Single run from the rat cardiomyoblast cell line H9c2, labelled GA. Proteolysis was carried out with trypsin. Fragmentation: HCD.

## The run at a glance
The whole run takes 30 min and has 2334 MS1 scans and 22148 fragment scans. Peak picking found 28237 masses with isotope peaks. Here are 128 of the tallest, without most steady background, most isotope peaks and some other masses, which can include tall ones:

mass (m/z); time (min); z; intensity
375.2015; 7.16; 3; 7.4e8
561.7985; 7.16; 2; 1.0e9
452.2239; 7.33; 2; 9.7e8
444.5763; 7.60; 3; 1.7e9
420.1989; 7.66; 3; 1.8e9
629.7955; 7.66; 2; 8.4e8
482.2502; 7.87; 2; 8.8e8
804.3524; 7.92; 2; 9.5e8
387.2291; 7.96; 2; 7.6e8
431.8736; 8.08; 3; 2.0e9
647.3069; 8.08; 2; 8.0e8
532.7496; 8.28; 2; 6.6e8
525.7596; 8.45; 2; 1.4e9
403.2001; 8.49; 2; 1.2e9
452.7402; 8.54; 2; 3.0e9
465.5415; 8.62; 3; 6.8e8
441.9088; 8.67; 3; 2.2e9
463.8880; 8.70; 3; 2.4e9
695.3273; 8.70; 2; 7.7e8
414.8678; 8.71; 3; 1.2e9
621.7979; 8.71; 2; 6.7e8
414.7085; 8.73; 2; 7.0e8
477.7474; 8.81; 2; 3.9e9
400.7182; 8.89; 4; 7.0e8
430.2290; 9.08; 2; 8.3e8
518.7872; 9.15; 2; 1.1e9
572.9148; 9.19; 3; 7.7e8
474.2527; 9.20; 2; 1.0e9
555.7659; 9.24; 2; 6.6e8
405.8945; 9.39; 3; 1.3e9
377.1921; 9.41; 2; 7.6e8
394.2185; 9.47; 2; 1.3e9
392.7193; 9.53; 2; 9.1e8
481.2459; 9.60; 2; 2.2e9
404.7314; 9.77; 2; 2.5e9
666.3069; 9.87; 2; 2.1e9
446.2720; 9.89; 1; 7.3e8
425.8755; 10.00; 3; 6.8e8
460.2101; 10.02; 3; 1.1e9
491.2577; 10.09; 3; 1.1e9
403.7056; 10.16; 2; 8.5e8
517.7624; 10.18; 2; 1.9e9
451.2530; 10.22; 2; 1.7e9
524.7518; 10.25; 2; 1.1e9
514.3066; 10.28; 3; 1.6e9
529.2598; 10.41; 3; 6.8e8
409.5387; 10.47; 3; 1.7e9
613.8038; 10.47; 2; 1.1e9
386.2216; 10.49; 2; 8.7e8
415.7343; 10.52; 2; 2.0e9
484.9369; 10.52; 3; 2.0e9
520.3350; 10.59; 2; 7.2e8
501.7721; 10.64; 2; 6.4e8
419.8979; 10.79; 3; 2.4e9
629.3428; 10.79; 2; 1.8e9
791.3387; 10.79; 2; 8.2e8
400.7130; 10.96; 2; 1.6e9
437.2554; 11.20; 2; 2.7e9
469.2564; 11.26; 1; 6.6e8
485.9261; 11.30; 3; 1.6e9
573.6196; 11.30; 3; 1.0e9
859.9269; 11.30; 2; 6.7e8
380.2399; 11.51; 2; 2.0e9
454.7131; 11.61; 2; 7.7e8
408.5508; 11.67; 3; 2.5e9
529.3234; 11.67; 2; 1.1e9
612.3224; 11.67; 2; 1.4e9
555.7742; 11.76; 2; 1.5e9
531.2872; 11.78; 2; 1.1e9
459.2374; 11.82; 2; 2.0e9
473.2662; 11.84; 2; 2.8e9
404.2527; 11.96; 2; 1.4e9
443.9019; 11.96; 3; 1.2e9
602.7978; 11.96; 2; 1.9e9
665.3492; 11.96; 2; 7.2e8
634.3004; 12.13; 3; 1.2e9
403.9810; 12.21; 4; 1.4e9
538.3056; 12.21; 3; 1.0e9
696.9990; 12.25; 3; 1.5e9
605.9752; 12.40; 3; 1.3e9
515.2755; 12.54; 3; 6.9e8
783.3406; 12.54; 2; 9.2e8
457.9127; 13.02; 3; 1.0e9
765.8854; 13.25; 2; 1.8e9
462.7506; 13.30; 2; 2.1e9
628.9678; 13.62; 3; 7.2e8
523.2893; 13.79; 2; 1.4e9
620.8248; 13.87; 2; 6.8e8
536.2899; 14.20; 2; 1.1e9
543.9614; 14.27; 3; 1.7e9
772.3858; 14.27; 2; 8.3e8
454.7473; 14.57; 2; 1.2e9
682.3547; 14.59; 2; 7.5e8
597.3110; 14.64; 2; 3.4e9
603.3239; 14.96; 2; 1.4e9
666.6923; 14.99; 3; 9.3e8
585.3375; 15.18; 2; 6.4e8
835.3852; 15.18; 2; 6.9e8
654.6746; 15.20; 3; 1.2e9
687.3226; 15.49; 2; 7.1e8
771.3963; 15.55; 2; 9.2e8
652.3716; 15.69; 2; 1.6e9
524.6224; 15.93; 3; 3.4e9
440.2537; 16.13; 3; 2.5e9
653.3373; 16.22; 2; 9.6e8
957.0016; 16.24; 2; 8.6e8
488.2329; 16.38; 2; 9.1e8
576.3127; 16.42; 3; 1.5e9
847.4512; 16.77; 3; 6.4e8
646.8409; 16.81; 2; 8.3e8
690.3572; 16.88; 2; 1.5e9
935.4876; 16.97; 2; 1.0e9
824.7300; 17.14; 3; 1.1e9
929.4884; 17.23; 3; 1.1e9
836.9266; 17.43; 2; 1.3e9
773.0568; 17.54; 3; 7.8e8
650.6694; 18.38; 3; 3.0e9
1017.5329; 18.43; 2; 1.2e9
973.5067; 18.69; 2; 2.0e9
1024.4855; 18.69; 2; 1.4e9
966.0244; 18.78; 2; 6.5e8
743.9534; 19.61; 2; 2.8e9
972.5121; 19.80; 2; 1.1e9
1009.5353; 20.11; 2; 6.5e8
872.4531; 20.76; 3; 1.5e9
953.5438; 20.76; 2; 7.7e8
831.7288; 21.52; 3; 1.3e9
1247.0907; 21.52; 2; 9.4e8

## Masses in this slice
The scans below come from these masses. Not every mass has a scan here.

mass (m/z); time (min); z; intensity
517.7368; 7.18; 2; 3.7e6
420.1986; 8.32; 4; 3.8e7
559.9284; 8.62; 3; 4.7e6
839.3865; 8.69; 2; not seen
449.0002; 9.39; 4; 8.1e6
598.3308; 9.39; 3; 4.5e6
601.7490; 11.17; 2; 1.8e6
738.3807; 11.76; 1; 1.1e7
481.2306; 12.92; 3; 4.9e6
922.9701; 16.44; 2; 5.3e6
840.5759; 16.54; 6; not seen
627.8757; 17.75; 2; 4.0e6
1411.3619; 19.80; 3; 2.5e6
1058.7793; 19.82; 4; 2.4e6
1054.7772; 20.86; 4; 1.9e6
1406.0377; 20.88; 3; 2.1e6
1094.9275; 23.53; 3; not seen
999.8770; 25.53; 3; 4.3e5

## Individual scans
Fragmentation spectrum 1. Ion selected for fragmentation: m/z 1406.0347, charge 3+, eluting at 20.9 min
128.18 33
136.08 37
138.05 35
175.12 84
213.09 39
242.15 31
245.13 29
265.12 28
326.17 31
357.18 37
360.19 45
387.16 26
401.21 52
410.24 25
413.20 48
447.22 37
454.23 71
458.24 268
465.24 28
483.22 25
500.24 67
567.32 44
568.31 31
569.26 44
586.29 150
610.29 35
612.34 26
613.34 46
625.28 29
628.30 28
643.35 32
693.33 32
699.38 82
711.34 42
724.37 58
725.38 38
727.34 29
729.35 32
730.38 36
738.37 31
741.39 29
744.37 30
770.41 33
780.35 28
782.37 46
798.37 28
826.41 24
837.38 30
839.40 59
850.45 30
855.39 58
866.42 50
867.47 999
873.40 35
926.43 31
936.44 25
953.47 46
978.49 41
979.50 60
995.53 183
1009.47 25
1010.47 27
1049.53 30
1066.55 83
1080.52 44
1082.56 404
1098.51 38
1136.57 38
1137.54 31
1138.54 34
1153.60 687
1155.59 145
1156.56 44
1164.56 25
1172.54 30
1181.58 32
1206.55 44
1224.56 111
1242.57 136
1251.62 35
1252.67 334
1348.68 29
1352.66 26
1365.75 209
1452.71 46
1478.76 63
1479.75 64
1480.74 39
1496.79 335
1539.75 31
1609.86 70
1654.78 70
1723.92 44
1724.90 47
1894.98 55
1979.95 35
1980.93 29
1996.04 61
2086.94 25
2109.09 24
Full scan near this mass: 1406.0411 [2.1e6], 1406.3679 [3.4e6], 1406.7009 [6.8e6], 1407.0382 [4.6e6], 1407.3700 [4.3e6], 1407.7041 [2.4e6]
Assignment: YTLSYTSGPQGSPLSDPDIQITGNNIMLVASQPALQGPER
Probability correct: 99%
Marked peaks: y8 = 867.47; y11 = 1153.60; y10 = 1082.56; y14 = 1496.79; y12 = 1252.67; y4 = 458.24; y13 = 1365.75; y9 = 995.53; y5 = 586.29; b12 = 1242.57; b12-H2O = 1224.56; y1 = 175.12; y6 = 699.38; int(PDIQ) = 454.23; b16 = 1654.78; y15 = 1609.86; y14-NH3 = 1479.75; y14-H2O = 1478.76; y19 = 1996.04; b8-H2O = 855.39; y18 = 1894.98; y3 = 401.21; int(PLSD) = 413.20; b14 = 1452.71; b3-H2O = 360.19; y16 = 1723.92; int(PDIQI) = 567.32; y5-NH3 = 569.26; b10-H2O = 1080.52; b6-H2O = 711.34; y9-NH3 = 978.49; int(DP) = 213.09; b10 = 1098.51; y11-NH3 = 1136.57; int(DIQ) = 357.18; Y immonium = 136.08; b4-H2O = 447.22; b5-H2O = 610.29; b8 = 873.40; b19 = 1979.95; b11-H2O 13C = 1138.54; y7 = 770.41; b6 = 729.35; y11-H2O^2 = 568.31; int(PDI) = 326.17; b11-H2O = 1137.54; int(IQ) = 242.15; b15 = 1539.75; y8-NH3 = 850.45; int(PLSDPD) = 625.28; int(IM) = 245.13; b2 = 265.12; b7-H2O = 798.37; b4 = 465.24; b5 = 628.30; int(TGNN) = 387.16; int(QPAL) = 410.24; y20 = 2109.09

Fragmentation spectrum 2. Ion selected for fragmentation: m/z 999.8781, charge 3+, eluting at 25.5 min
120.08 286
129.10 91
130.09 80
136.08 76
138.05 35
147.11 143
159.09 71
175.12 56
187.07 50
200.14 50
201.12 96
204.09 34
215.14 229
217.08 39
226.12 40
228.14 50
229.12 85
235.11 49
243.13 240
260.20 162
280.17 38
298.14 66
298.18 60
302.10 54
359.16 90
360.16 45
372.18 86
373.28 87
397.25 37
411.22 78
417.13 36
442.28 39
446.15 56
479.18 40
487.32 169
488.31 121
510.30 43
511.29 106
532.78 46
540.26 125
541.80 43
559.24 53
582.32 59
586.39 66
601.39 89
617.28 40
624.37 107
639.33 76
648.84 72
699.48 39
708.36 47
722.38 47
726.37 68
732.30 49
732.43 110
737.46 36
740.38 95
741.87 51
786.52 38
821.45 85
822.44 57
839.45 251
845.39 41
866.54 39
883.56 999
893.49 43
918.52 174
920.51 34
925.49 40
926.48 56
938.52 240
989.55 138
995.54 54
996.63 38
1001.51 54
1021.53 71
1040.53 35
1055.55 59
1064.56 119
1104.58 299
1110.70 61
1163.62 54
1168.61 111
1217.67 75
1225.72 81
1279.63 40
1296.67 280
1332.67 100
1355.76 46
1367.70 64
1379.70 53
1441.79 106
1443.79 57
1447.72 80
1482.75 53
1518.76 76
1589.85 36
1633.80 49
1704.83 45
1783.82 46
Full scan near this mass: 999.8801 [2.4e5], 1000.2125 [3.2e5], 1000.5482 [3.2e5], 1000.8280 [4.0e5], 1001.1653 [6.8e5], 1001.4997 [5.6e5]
Assignment: VPAELESLVGSVDLFSEDNIPSLVNILK
Probability correct: 98%
Marked peaks: y8 = 883.56; F immonium = 120.08; b13 = 1296.67; b8 = 839.45; b9 = 938.52; y4 = 487.32; y2 = 260.20; y1 = 147.11; int(PAELE) = 540.26; b11-H2O = 1064.56; int(PSLVNI) = 624.37; y13 = 1441.79; int(PSLVN) = 511.29; int(SL) = 201.12; y1-H2O = 129.10; int(GSVD) = 359.16; y3 = 373.28; b8-H2O = 821.45; int(DL) = 229.12; y11 = 1225.72; y1-NH3 = 130.09; int(PAEL) = 411.22; b6 = 639.33; y19-H2O^2 = 1021.53; b7 = 726.37; int(PAE) = 298.14; y5 = 586.39; y10 = 1110.70; int(IPS) = 298.18; int(SEDN) = 446.15; b12-H2O = 1163.62; b10 = 995.54; int(NI-CO) = 200.14; int(NI) = 228.14; int(FS) = 235.11; b7-H2O = 708.36; b5 = 510.30; int(FSED) = 479.18; y8^2 = 442.28; y8-NH3 = 866.54; y6 = 699.48; int(ES) = 217.08; y7 = 786.52; int(IPS-H2O) = 280.17; y9 = 996.63; int(PSLV) = 397.25; b9-H2O = 920.51
Likely also present: LEEASLLHQFQADADDIDAWMLDILK, charge 3, m/z 1000.83; its peaks: b2 = 243.13; b3 = 372.18; y4 = 488.31; y5 = 601.39; y6 = 732.43; y7 = 918.52; y8 = 989.55; y9 = 1104.58; y10 = 1217.67; b12 = 1367.70; y12 = 1447.72; b16 = 1783.82

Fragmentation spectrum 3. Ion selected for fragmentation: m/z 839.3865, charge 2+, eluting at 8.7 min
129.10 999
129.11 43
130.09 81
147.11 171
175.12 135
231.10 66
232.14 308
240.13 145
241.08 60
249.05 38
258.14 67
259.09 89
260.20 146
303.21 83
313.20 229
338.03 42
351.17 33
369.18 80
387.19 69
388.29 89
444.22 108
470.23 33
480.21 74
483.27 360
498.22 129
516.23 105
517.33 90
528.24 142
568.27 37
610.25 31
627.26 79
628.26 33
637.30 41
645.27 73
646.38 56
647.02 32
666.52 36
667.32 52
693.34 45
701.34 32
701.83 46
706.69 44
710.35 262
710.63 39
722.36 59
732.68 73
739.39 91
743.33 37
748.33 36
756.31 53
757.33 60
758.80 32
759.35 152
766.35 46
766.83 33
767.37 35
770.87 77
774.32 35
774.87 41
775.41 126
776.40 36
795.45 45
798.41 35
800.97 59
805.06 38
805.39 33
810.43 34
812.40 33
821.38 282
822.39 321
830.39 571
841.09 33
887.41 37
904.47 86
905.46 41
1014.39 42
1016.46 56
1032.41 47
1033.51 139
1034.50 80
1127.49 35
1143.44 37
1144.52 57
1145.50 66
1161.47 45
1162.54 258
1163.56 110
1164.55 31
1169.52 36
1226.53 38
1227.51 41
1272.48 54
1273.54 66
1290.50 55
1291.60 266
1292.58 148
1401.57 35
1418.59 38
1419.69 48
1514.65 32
Assignment: EEKEEEEEEEKLK
Probability correct: 99%
Marked peaks: y1-H2O = 129.10; prec-H2O^2 = 830.39; y10 = 1291.60; y11^2 = 710.35; y9 = 1162.54; y1 = 147.11; y2 = 260.20; int(EK-H2O) = 240.13; y8 = 1033.51; b4-H2O = 498.22; y6 = 775.41; y7-NH3^2 = 444.22; b4 = 516.23; y4 = 517.33; y3 = 388.29; b2 = 259.09; y7 = 904.47; y1-NH3 = 130.09; b3-H2O = 369.18; b5-H2O = 627.26; b5 = 645.27; b3 = 387.19; int(EK) = 258.14; a2 = 231.10; b2-H2O = 241.08; b12-H2O^2 = 757.33; y9-H2O = 1144.52; y8-NH3 = 1016.46; y5 = 646.38; b10 = 1290.50; b10-H2O = 1272.48; b6-H2O = 756.31; y11 = 1419.69; b8 = 1032.41; y11-NH3^2 = 701.83; y12-NH3^2 = 766.35; b8-H2O = 1014.39; y12^2 = 774.87; y10-H2O^2 = 637.30; b11 = 1418.59; b9-H2O = 1143.44; b6 = 774.32; b11-NH3 = 1401.57; b5-NH3 = 628.26; b12-NH3 = 1514.65; y11-H2O^2 = 701.34

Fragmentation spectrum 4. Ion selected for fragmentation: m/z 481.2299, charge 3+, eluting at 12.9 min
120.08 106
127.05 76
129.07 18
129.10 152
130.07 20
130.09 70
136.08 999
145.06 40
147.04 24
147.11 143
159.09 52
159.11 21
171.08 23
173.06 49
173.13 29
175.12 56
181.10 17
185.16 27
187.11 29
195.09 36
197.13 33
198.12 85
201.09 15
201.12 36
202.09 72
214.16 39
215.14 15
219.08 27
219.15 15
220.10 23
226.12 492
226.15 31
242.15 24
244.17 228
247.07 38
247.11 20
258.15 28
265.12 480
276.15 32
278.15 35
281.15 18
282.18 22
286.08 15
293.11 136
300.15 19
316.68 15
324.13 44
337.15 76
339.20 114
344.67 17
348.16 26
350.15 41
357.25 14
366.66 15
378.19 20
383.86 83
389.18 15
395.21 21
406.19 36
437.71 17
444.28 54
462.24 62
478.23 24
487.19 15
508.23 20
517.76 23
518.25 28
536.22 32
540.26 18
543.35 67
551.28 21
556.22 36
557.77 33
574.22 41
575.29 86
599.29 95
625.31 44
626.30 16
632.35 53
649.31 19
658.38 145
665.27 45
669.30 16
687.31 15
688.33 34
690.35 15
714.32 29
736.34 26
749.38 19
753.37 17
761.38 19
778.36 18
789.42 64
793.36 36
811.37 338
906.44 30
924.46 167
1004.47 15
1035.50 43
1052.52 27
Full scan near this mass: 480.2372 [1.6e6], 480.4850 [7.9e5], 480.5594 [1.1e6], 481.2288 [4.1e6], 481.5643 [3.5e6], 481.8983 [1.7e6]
Assignment: YEPQLPDHWEK
Probability correct: 99%
Marked peaks: Y immonium = 136.08; int(PQ) = 226.12; a2 = 265.12; y6 = 811.37; y7 = 924.46; y1-H2O = 129.10; y1 = 147.11; b2 = 293.11; int(PQL) = 339.20; y4 = 599.29; y9^2 = 575.29; int(PQ-CO) = 198.12; y9^3 = 383.86; y1-NH3 = 130.09; y3 = 462.24; W immonium = 159.09; int(PDHWE) = 665.27; int(PDH) = 350.15; int(QL-CO) = 214.16; y6^2 = 406.19; y6-H2O = 793.36; int(PDHW) = 536.22; y2 = 276.15; y5 = 714.32; y8-NH3^2 = 518.25; y2-H2O = 258.15; y8 = 1052.52; int(QL) = 242.15; y8-H2O^2 = 517.76; int(PQLPD) = 551.28; y2-NH3^2 = 130.07; y4^2 = 300.15
Likely also present: GDVDMSLPK, charge 2, m/z 481.24; its peaks: b2 = 173.06; y2 = 244.17; y3 = 357.25; y4 = 444.28; y6 = 690.35; y7 = 789.42

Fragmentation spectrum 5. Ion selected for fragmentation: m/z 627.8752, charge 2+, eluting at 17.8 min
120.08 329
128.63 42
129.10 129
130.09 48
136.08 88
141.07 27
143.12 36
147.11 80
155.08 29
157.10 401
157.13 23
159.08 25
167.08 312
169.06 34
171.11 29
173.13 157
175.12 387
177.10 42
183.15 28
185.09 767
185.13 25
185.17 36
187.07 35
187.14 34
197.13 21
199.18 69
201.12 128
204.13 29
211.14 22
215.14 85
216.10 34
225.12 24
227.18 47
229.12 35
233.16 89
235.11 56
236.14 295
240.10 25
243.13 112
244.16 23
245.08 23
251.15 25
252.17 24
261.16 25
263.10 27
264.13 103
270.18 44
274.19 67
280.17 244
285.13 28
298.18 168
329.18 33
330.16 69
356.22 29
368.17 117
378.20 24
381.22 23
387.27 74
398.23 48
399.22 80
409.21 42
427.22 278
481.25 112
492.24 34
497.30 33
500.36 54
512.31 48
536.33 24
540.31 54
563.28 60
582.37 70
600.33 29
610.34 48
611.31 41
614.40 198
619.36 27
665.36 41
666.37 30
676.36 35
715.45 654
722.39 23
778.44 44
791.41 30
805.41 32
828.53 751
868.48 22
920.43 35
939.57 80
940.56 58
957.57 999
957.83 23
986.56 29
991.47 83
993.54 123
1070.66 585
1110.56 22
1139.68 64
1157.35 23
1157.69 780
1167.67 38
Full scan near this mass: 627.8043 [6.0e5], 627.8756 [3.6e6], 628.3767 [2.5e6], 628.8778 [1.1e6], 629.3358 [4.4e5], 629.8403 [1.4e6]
Assignment: PSIELTNLLVR
Probability correct: 99%
Marked peaks: y8 = 957.57; y10 = 1157.69; b2 = 185.09; y7 = 828.53; y6 = 715.45; y9 = 1070.66; a2 = 157.10; y1 = 175.12; b2-H2O = 167.08; b4 = 427.22; b3-H2O = 280.17; y5 = 614.40; b3 = 298.18; int(SI-CO) = 173.13; int(SI) = 201.12; int(IE) = 243.13; int(LT) = 215.14; a4 = 399.22; y8-H2O = 939.57; y3 = 387.27; int(SIE) = 330.16; int(LL-CO) = 199.18; y2 = 274.19; y10-H2O = 1139.68; y4 = 500.36; b5 = 540.31; a5 = 512.31; int(LL) = 227.18; a3 = 270.18; b4-H2O = 409.21; int(LT-CO) = 187.14; int(TN) = 216.10; int(LTN) = 329.18; int(IEL) = 356.22; prec-NH3^2 = 619.36; int(IE-H2O) = 225.12; b8 = 868.48; int(LT-H2O) = 197.13

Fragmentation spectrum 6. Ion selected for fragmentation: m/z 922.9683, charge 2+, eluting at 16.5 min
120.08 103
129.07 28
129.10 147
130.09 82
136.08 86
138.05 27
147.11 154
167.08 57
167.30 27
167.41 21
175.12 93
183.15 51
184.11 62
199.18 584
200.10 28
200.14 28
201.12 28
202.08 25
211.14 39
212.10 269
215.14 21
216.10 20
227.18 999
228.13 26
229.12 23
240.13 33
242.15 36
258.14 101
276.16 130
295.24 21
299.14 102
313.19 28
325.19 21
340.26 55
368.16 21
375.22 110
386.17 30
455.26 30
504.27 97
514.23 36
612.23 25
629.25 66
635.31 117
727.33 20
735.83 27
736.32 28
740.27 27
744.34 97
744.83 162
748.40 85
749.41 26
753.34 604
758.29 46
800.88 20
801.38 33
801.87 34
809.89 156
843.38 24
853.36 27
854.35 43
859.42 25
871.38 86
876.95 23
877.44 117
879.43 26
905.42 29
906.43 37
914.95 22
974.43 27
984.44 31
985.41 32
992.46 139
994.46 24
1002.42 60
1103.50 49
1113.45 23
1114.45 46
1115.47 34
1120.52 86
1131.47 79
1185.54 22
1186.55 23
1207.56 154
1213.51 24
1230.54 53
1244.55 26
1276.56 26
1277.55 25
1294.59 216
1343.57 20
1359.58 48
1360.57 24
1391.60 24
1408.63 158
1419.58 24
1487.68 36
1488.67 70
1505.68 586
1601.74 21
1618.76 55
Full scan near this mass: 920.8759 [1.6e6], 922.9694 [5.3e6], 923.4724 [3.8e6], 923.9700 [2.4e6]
Assignment: ILLPNSSQDELMEVEK
Probability correct: 99%
Marked peaks: b2 = 227.18; y13^2 = 753.34; y13 = 1505.68; a2 = 199.18; int(PN) = 212.10; y11 = 1294.59; y13-NH3^2 = 744.83; y12 = 1408.63; y14^2 = 809.89; y1 = 147.11; y10 = 1207.56; y1-H2O = 129.10; y8 = 992.46; y2 = 276.16; y7 = 877.44; y5 = 635.31; y3 = 375.22; int(PNS) = 299.14; y2-H2O = 258.14; y4 = 504.27; y13-H2O^2 = 744.34; y9 = 1120.52; y6 = 748.40; y1-NH3 = 130.09; int(PNSSQD) = 629.25; int(PN-CO) = 184.11; b3 = 340.26; y14 = 1618.76; int(LP-CO) = 183.15; y9-NH3 = 1103.50; int(LP) = 211.14; int(PNSSQ) = 514.23; y13-H2O = 1487.68; y14-H2O^2 13C = 801.38; int(PNSS) = 386.17; int(EV-CO) = 201.12; y7-H2O = 859.42; int(NS) = 202.08; y11-NH3 = 1277.55; y12-NH3 = 1391.60; int(EV) = 229.12; y14-NH3 = 1601.74; int(LPN) = 325.19; y14-H2O^2 = 800.88; int(SQ) = 216.10

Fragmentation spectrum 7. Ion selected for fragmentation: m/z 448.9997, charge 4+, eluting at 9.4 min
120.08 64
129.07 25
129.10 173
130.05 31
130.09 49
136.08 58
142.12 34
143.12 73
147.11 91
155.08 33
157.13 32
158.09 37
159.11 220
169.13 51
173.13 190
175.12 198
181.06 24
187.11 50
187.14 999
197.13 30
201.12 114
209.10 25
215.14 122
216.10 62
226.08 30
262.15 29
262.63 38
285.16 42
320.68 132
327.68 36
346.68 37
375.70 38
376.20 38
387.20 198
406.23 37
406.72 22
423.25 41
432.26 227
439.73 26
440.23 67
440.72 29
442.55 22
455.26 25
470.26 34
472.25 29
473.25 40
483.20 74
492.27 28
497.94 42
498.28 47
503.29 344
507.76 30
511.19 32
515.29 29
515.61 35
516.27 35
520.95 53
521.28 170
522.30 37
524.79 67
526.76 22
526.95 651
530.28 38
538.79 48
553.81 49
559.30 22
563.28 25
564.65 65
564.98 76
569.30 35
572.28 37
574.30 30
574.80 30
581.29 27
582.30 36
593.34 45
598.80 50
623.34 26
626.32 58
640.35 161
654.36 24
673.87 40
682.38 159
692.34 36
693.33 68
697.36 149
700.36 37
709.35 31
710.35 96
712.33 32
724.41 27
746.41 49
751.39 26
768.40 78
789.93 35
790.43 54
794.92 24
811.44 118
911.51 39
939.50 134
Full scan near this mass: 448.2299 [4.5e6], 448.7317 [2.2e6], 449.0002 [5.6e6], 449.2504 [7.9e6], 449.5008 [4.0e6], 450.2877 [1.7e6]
Assignment: TLSQTRPLQQHAGLSR
Probability correct: 99%
Marked peaks: a2 = 187.14; y14^3 = 526.95; y5 = 503.29; y4 = 432.26; y1 = 175.12; y6 = 640.35; y12^2 = 682.38; y6^2 = 320.68; b2 = 215.14; y7 = 768.40; y15^3 13C = 564.98; y15^3 = 564.65; int(SQ) = 216.10; y14^2 13C = 790.43; y10^2 = 553.81; y13^2 = 746.41; y13^3 13C = 498.28; y13^3 = 497.94; y12-NH3^2 = 673.87; int(SQTR) = 473.25; y7-NH3^2 = 376.20; y7-H2O^2 = 375.70; y1-NH3 = 158.09; y14^2 = 789.93; b2-H2O = 197.13; y8-H2O^2 = 439.73; y7-NH3 = 751.39; y12^3 = 455.26; int(AG) = 129.07; int(HA) = 209.10
Likely also present: SLAGPPAER, charge 2, m/z 449.24; its peaks: b2 = 201.12; y4 = 472.25; y5 = 569.30; y6 = 626.32; y7 = 697.36

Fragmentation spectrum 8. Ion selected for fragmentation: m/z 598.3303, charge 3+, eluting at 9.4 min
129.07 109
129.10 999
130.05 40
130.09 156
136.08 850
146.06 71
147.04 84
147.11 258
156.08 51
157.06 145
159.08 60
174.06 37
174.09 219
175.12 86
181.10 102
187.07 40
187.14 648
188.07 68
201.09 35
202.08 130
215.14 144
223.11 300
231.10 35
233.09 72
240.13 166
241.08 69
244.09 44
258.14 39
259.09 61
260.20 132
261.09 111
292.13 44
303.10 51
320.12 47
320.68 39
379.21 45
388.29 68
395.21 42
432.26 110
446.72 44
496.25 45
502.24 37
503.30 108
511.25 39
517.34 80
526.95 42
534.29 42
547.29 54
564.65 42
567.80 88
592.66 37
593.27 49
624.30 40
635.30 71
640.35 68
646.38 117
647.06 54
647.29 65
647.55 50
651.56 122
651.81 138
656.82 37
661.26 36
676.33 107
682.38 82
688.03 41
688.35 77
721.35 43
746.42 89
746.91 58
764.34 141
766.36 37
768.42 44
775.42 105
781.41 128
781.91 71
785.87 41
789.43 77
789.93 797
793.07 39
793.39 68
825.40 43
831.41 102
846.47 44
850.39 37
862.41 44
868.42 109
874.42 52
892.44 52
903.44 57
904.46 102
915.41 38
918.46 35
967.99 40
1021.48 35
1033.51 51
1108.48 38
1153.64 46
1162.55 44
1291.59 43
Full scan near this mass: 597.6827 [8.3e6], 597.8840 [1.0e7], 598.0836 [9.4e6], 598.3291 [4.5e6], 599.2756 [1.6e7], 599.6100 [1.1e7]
The same neutral mass as scan 7, in a different charge state and at about the same time. The peaks in common include scan 7's y6, y6^2, y7, y12^2, y13^2, y14^2, y14^3 and y15^3.
Assignment: TLSQTRPLQQHAGLSR
Probability correct: 99%
Marked peaks: y14^2 = 789.93; a2 = 187.14; int(GLS-H2O) = 240.13; b2 = 215.14; y14-NH3^2 = 781.41; y4 = 432.26; y5 = 503.30; y13^2 = 746.42; y1 = 175.12; y12^2 = 682.38; y6 = 640.35; b10 = 1153.64; int(HAGL) = 379.21; y15^2 = 846.47; y7 = 768.42; y15^3 = 564.65; y14^3 = 526.95; y6^2 = 320.68; int(GLS) = 258.14; prec-NH3^3 = 592.66

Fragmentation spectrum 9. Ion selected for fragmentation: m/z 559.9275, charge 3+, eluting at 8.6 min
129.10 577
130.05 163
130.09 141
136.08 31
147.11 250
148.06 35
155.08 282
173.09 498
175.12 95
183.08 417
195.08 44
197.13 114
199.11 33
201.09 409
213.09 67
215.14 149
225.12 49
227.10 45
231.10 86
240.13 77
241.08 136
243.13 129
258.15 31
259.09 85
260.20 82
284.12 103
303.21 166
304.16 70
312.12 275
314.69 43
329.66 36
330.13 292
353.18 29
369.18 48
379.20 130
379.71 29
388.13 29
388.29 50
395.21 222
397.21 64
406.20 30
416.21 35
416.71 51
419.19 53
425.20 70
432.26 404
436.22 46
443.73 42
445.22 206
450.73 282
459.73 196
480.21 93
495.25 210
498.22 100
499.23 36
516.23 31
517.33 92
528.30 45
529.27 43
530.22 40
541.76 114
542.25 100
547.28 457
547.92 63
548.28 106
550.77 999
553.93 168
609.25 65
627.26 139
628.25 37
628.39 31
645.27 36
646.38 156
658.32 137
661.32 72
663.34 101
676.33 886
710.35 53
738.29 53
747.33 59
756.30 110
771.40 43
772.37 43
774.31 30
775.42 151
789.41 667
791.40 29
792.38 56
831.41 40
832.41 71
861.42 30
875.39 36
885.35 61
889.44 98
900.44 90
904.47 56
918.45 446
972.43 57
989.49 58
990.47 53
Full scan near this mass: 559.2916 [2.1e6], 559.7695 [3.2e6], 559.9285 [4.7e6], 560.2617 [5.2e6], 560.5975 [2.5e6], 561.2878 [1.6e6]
Same neutral mass as scan 3, in a different charge state and at about the same time. Recurring here: scan 3's y1, y2, y3, y4, y5, y6, y7 and y11^2.
Assignment: EEKEEEEEEEKLK
Probability correct: 99%
Marked peaks: y1-H2O = 129.10; y1 = 147.11; prec-H2O^3 = 553.93; y5 = 646.38; y6 = 775.42; y1-NH3 = 130.09; b5-H2O = 627.26; b2-H2O = 241.08; y6-H2O^2 = 379.20; b6-H2O = 756.30; b4-H2O = 498.22; y4 = 517.33; a2 = 231.10; b2 = 259.09; y2 = 260.20; b7-H2O = 885.35; y7 = 904.47; y11^2 = 710.35; y3 = 388.29; b3-H2O = 369.18; y5-H2O^2 = 314.69; y7-H2O^2 = 443.73; b5-NH3 = 628.25; b5 = 645.27; b4 = 516.23; b6 = 774.31

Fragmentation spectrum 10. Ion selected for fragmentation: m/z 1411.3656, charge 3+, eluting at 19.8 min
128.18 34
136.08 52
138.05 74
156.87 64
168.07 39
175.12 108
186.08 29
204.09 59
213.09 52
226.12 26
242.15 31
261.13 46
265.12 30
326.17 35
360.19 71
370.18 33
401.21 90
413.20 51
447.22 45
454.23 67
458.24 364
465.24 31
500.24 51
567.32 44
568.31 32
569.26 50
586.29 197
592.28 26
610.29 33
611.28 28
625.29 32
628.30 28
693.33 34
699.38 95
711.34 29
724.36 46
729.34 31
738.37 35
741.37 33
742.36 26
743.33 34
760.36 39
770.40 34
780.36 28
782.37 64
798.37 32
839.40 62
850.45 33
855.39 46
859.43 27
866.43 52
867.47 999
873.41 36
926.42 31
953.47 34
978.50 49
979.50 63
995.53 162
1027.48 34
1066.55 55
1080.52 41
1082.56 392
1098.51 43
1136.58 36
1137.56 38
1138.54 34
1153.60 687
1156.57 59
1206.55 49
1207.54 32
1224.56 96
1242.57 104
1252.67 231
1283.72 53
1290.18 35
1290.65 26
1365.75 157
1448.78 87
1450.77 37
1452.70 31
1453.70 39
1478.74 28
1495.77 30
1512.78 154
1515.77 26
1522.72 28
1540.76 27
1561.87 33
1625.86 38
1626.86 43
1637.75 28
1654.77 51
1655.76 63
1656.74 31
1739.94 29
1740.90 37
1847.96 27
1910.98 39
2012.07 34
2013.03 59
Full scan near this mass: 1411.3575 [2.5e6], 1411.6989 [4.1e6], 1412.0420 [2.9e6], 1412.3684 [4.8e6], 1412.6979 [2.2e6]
Compared with scan 1, the neutral mass is about 15.99 Da heavier. Recurring here: scan 1's y5, y6, y8, y9, y10, y11, y12 and y13. Shifted by that mass: that scan's y14 to 1512.78, y15 to 1625.86, y18 to 1910.98.
Assignment: YTLSYTSGPQGSPLSDPDIQITGNNIM[+15.9949]LVASQPALQGPER
Probability correct: 99%
Marked peaks: y8 = 867.47; y11 = 1153.60; y10 = 1082.56; y4 = 458.24; y12 = 1252.67; y5 = 586.29; y9 = 995.53; y13 = 1365.75; y14 = 1512.78; y1 = 175.12; b12 = 1242.57; b12-H2O = 1224.56; y6 = 699.38; y3 = 401.21; y14-CH4SO = 1448.78; b3-H2O = 360.19; int(PDIQ) = 454.23; b16 13C = 1655.76; Y immonium = 136.08; int(DP) = 213.09; int(PLSD) = 413.20; b16 = 1654.77; y5-NH3 = 569.26; y9-NH3 = 978.50; b8-H2O = 855.39; int(IM[+15.9949]) = 261.13; b4-H2O = 447.22; int(PDIQI) = 567.32; b10 = 1098.51; y15 13C = 1626.86; y18 = 1910.98; b14 13C = 1453.70; y15 = 1625.86; b8 = 873.41; y11-NH3 = 1136.58; int(PDI) = 326.17; y8-NH3 = 850.45; y15-CH4SO = 1561.87; b5-H2O = 610.29; int(PLSDPD) = 625.29; b7-H2O = 798.37; b6 = 729.34; b14 = 1452.70; int(IQ) = 242.15; b4 = 465.24; b2 = 265.12; y28^2 = 1495.77; b6-H2O = 711.34; b5 = 628.30; b15-NH3 = 1522.72; b16-NH3 = 1637.75; int(PQ) = 226.12

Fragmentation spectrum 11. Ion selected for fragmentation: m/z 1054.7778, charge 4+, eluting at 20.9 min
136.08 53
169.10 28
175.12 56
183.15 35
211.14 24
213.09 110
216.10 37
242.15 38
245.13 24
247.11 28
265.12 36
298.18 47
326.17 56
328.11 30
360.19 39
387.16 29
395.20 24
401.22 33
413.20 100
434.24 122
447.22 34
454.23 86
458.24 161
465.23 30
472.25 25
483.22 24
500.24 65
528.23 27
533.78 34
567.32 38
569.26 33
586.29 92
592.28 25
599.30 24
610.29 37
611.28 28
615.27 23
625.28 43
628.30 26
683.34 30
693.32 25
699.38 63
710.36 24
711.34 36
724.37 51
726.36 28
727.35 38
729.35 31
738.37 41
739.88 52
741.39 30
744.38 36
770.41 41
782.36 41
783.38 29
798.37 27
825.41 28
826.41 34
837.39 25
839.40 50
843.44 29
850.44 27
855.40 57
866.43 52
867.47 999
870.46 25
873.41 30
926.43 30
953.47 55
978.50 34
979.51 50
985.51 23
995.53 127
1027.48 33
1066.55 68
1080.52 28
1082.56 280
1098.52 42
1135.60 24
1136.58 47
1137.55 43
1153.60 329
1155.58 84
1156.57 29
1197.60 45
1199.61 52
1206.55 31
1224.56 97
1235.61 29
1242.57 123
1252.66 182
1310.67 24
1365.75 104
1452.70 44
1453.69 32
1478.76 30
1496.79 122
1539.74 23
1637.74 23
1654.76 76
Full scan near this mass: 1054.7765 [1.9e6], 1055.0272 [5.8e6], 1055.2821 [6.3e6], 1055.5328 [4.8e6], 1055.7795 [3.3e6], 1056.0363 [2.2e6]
The same neutral mass as scan 1, in a different charge state and at about the same time. The peaks in common include that scan's y7, y8, y9, y10, y11, y12, y13 and y14.
Assignment: YTLSYTSGPQGSPLSDPDIQITGNNIMLVASQPALQGPER
Probability correct: 99%
Marked peaks: y8 = 867.47; y11 = 1153.60; y10 = 1082.56; y12 = 1252.66; y4 = 458.24; y9 = 995.53; b12 = 1242.57; y8^2 = 434.24; y14 = 1496.79; int(DP) = 213.09; y13 = 1365.75; int(PLSD) = 413.20; b12-H2O = 1224.56; y5 = 586.29; int(PDIQ) = 454.23; b16 = 1654.76; y6 = 699.38; b8-H2O = 855.40; int(PDI) = 326.17; y1 = 175.12; Y immonium = 136.08; y11-NH3 = 1136.58; int(SPL) = 298.18; b14 = 1452.70; int(PLSDPD) = 625.28; b10 = 1098.52; y7 = 770.41; b3-H2O = 360.19; int(IQ) = 242.15; int(PDIQI) = 567.32; int(SQ) = 216.10; b5-H2O = 610.29; b6-H2O = 711.34; b2 = 265.12; int(PL-CO) = 183.15; y9-NH3 = 978.50; b4-H2O = 447.22; y3 = 401.22; b6 = 729.35; b4 = 465.23; int(DPD) = 328.11; int(TGNN) = 387.16; int(PA) = 169.10; b2-H2O = 247.11; b7-H2O = 798.37; y8-NH3 = 850.44; b5 = 628.30; int(IM) = 245.13; int(PL) = 211.14; b16-NH3 = 1637.74; b15 = 1539.74

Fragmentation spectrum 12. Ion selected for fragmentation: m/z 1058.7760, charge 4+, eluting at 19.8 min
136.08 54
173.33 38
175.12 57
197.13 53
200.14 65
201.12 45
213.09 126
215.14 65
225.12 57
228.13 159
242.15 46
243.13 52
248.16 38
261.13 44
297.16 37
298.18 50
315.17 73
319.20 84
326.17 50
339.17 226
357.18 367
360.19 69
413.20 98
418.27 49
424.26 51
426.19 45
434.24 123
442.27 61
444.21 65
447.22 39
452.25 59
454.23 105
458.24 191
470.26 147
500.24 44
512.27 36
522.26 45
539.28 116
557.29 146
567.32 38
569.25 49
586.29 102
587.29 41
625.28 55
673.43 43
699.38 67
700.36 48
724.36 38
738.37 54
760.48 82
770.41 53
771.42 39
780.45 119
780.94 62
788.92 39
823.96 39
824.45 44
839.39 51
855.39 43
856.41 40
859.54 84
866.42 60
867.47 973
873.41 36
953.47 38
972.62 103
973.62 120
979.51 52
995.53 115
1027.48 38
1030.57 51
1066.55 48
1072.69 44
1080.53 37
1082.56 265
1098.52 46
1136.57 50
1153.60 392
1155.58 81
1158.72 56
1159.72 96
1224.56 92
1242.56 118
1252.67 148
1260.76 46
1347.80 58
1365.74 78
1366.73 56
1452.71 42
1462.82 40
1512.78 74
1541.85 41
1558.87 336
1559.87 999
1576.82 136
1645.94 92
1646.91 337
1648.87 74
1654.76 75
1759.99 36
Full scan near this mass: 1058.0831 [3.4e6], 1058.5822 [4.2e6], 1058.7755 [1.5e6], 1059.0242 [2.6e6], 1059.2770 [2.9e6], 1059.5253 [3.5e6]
Same neutral mass as scan 10, in a different charge state and at about the same time. The peaks in common include that scan's y6, y8, y9, y10, y11, y12, y13 and y14.
Assignment: YTLSYTSGPQGSPLSDPDIQITGNNIM[+15.9949]LVASQPALQGPER
Probability correct: 90%
Marked peaks: y8 = 867.47; y11 = 1153.60; y10 = 1082.56; y4 = 458.24; y12 = 1252.67; y8^2 = 434.24; b12 = 1242.56; y9 = 995.53; int(PDIQ) = 454.23; y5 = 586.29; int(PLSD) = 413.20; b12-H2O = 1224.56; y13 = 1365.74; b16 = 1654.76; y14 = 1512.78; b3-H2O = 360.19; y6 = 699.38; y1 = 175.12; int(PLSDPD) = 625.28; Y immonium = 136.08; y7 = 770.41; int(SPL) = 298.18; y11-NH3 = 1136.57; int(PDI) = 326.17; b10 = 1098.52; b8-H2O = 855.39; b14 = 1452.71; b4-H2O = 447.22; int(PDIQI) = 567.32; int(QPA) = 297.16
Likely also present: EINLAPDSSSVVVSGLMVATK, charge 2, m/z 1059.06; its peaks: b2 = 243.13; y2 = 248.16; y3 = 319.20; b3 = 357.18; y4 = 418.27; b4 = 470.26; y16 = 1576.82

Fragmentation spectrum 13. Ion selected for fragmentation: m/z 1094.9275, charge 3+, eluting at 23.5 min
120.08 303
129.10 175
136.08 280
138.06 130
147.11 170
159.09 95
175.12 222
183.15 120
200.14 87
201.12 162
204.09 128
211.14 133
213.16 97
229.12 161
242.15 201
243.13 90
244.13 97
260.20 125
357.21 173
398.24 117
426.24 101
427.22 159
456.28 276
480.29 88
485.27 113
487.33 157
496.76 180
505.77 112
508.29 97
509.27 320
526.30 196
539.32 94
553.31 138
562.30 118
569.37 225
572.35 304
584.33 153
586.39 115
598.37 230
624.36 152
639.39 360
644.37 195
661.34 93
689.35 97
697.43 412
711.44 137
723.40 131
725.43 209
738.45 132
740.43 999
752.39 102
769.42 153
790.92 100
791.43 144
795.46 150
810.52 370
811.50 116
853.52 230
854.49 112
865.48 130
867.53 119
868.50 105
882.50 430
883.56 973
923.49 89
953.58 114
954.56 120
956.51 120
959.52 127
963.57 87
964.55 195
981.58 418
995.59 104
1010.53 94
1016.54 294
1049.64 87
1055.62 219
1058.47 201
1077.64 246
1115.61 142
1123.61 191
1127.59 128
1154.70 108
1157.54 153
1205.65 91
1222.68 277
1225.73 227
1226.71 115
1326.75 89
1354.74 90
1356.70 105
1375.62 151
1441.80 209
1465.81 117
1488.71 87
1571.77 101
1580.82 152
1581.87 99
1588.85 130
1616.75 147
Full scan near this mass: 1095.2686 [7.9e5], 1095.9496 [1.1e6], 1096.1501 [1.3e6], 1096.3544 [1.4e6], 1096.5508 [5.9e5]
Assignment: QRVPAELESLVGSVDLFSEDNIPSLVNILK with an M+1 precursor
Probability correct: 99%
Marked peaks: y8 = 883.56; F immonium = 120.08; b11 = 1222.68; y11 = 1225.73; y5-NH3 = 569.37; y13 = 1441.80; b10 = 1123.61; b9-H2O^2 = 496.76; y1-H2O = 129.10; int(SLVG) = 357.21; y1 = 147.11; y4 = 487.33; b15 = 1580.82; b10-H2O^2 = 553.31; y14 = 1588.85; y2 = 260.20; b10^2 = 562.30; b14 = 1465.81; y5 = 586.39; b9^2 = 505.77; y25-H2O^2 = 1356.70; b15^2 = 790.92; int(VGS) = 244.13; b9 = 1010.53; b11-NH3 = 1205.65; y12 = 1354.74; b8 = 923.49

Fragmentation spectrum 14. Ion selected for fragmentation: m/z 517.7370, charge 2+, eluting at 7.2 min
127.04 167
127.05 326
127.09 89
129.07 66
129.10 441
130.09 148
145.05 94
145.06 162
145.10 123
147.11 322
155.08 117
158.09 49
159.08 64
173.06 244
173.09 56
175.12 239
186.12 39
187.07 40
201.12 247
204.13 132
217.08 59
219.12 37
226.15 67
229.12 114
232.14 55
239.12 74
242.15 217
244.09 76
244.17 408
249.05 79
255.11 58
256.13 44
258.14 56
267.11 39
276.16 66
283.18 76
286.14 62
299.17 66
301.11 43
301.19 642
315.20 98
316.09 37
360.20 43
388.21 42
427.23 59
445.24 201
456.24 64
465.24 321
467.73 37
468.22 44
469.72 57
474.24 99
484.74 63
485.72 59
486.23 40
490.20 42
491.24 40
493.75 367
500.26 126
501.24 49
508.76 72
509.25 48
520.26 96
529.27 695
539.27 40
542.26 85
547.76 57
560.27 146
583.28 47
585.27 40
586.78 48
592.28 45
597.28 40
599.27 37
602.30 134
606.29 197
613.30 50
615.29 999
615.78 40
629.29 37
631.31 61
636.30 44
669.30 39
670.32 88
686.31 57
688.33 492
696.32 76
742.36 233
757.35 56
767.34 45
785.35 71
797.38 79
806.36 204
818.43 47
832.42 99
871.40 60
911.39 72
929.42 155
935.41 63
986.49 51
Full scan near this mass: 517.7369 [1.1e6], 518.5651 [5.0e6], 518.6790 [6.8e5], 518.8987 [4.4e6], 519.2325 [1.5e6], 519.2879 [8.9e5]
Assignment: VEGM[+15.9949]QNQGR
Probability correct: 90%
Marked peaks: a2 = 201.12; y1 = 175.12; y7-CH4SO = 742.36; y7 = 806.36; y5 = 602.30; b2 = 229.12; y4 = 474.24; y4-H2O = 456.24; y8 = 935.41; b3 = 286.14; y8-CH4SO = 871.40; a3 = 258.14; y2 = 232.14; y1-NH3 = 158.09; y3 = 360.20; y5-NH3 = 585.27

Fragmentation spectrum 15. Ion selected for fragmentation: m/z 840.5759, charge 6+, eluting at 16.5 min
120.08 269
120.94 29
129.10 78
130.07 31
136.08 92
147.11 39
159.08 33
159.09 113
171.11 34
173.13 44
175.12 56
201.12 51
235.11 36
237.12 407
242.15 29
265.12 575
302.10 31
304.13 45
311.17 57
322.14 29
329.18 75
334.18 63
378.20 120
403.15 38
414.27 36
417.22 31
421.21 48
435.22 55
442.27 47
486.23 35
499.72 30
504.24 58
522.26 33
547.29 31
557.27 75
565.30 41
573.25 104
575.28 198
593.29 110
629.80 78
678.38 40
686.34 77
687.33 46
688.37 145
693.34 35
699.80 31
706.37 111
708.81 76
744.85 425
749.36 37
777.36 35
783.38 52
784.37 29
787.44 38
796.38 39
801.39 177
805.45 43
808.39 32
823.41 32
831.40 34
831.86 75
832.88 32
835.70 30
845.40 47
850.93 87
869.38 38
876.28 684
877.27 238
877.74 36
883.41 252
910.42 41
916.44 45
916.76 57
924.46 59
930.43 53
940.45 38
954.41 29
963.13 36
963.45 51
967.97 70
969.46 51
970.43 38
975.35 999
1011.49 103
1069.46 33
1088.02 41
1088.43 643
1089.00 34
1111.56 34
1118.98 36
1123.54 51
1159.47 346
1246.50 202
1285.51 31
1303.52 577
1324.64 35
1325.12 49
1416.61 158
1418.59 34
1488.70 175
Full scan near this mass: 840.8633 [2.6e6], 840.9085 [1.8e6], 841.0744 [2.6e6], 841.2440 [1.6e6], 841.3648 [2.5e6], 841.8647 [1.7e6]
Assignment: not identified

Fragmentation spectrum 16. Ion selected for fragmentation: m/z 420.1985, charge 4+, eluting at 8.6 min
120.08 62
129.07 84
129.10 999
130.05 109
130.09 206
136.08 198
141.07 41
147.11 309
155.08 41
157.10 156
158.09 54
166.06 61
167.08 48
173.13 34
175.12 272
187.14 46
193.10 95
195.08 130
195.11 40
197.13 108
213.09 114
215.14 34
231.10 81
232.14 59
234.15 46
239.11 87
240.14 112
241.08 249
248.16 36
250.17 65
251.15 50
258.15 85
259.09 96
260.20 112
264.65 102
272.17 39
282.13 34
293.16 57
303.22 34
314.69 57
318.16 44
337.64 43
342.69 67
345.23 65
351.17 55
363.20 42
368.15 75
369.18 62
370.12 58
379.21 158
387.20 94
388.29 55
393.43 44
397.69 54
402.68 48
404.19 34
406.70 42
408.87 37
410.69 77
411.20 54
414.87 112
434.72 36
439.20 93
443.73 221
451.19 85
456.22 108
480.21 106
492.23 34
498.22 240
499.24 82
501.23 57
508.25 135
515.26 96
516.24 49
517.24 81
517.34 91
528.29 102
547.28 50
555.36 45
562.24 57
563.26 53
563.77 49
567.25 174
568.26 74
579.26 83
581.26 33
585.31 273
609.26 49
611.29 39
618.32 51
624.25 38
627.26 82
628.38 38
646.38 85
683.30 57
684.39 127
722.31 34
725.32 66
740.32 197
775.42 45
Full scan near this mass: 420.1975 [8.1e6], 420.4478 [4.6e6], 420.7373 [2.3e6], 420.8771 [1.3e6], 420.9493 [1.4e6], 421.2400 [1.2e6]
The same neutral mass as scan 9, at another charge and at about the same time. The peaks in common include that scan's b2, y1, y2, y3, y4, y5 and y6.
Assignment: EEKEEEEEEEKLK
Probability correct: 99%
Marked peaks: y1-H2O = 129.10; y1 = 147.11; b2-H2O = 241.08; b4-H2O = 498.22; y7-H2O^2 = 443.73; y1-NH3 = 130.09; y6-H2O^2 = 379.21; y8-H2O^2 = 508.25; y2 = 260.20; b2 = 259.09; y4 = 517.34; y5 = 646.38; b5-H2O = 627.26; a2 = 231.10; y4-H2O^2 = 250.17; b3-H2O = 369.18; y5-H2O^2 = 314.69; y3 = 388.29; y6 = 775.42; y5-H2O = 628.38
Likely also present: THEAQIQEM[+15.9949]R, charge 3, m/z 420.20; its peaks: y1 = 175.12; b2 = 239.11; b4 = 439.20; y3 = 451.19; b5 = 567.25; y4 = 579.26

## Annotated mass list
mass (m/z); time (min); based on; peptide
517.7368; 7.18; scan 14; VEGM[+15.9949]QNQGR
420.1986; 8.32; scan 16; EEKEEEEEEEKLK
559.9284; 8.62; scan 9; EEKEEEEEEEKLK
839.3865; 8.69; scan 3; EEKEEEEEEEKLK
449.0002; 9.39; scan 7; TLSQTRPLQQHAGLSR
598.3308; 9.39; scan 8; TLSQTRPLQQHAGLSR
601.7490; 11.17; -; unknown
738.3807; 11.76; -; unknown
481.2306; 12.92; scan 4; YEPQLPDHWEK
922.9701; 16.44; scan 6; ILLPNSSQDELMEVEK
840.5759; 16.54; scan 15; unknown
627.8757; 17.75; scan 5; PSIELTNLLVR
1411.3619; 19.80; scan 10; YTLSYTSGPQGSPLSDPDIQITGNNIM[+15.9949]LVASQPALQGPER
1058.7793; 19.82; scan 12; YTLSYTSGPQGSPLSDPDIQITGNNIM[+15.9949]LVASQPALQGPER
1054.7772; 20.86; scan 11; YTLSYTSGPQGSPLSDPDIQITGNNIMLVASQPALQGPER
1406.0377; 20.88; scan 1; YTLSYTSGPQGSPLSDPDIQITGNNIMLVASQPALQGPER
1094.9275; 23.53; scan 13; QRVPAELESLVGSVDLFSEDNIPSLVNILK with an M+1 precursor
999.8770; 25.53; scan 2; VPAELESLVGSVDLFSEDNIPSLVNILK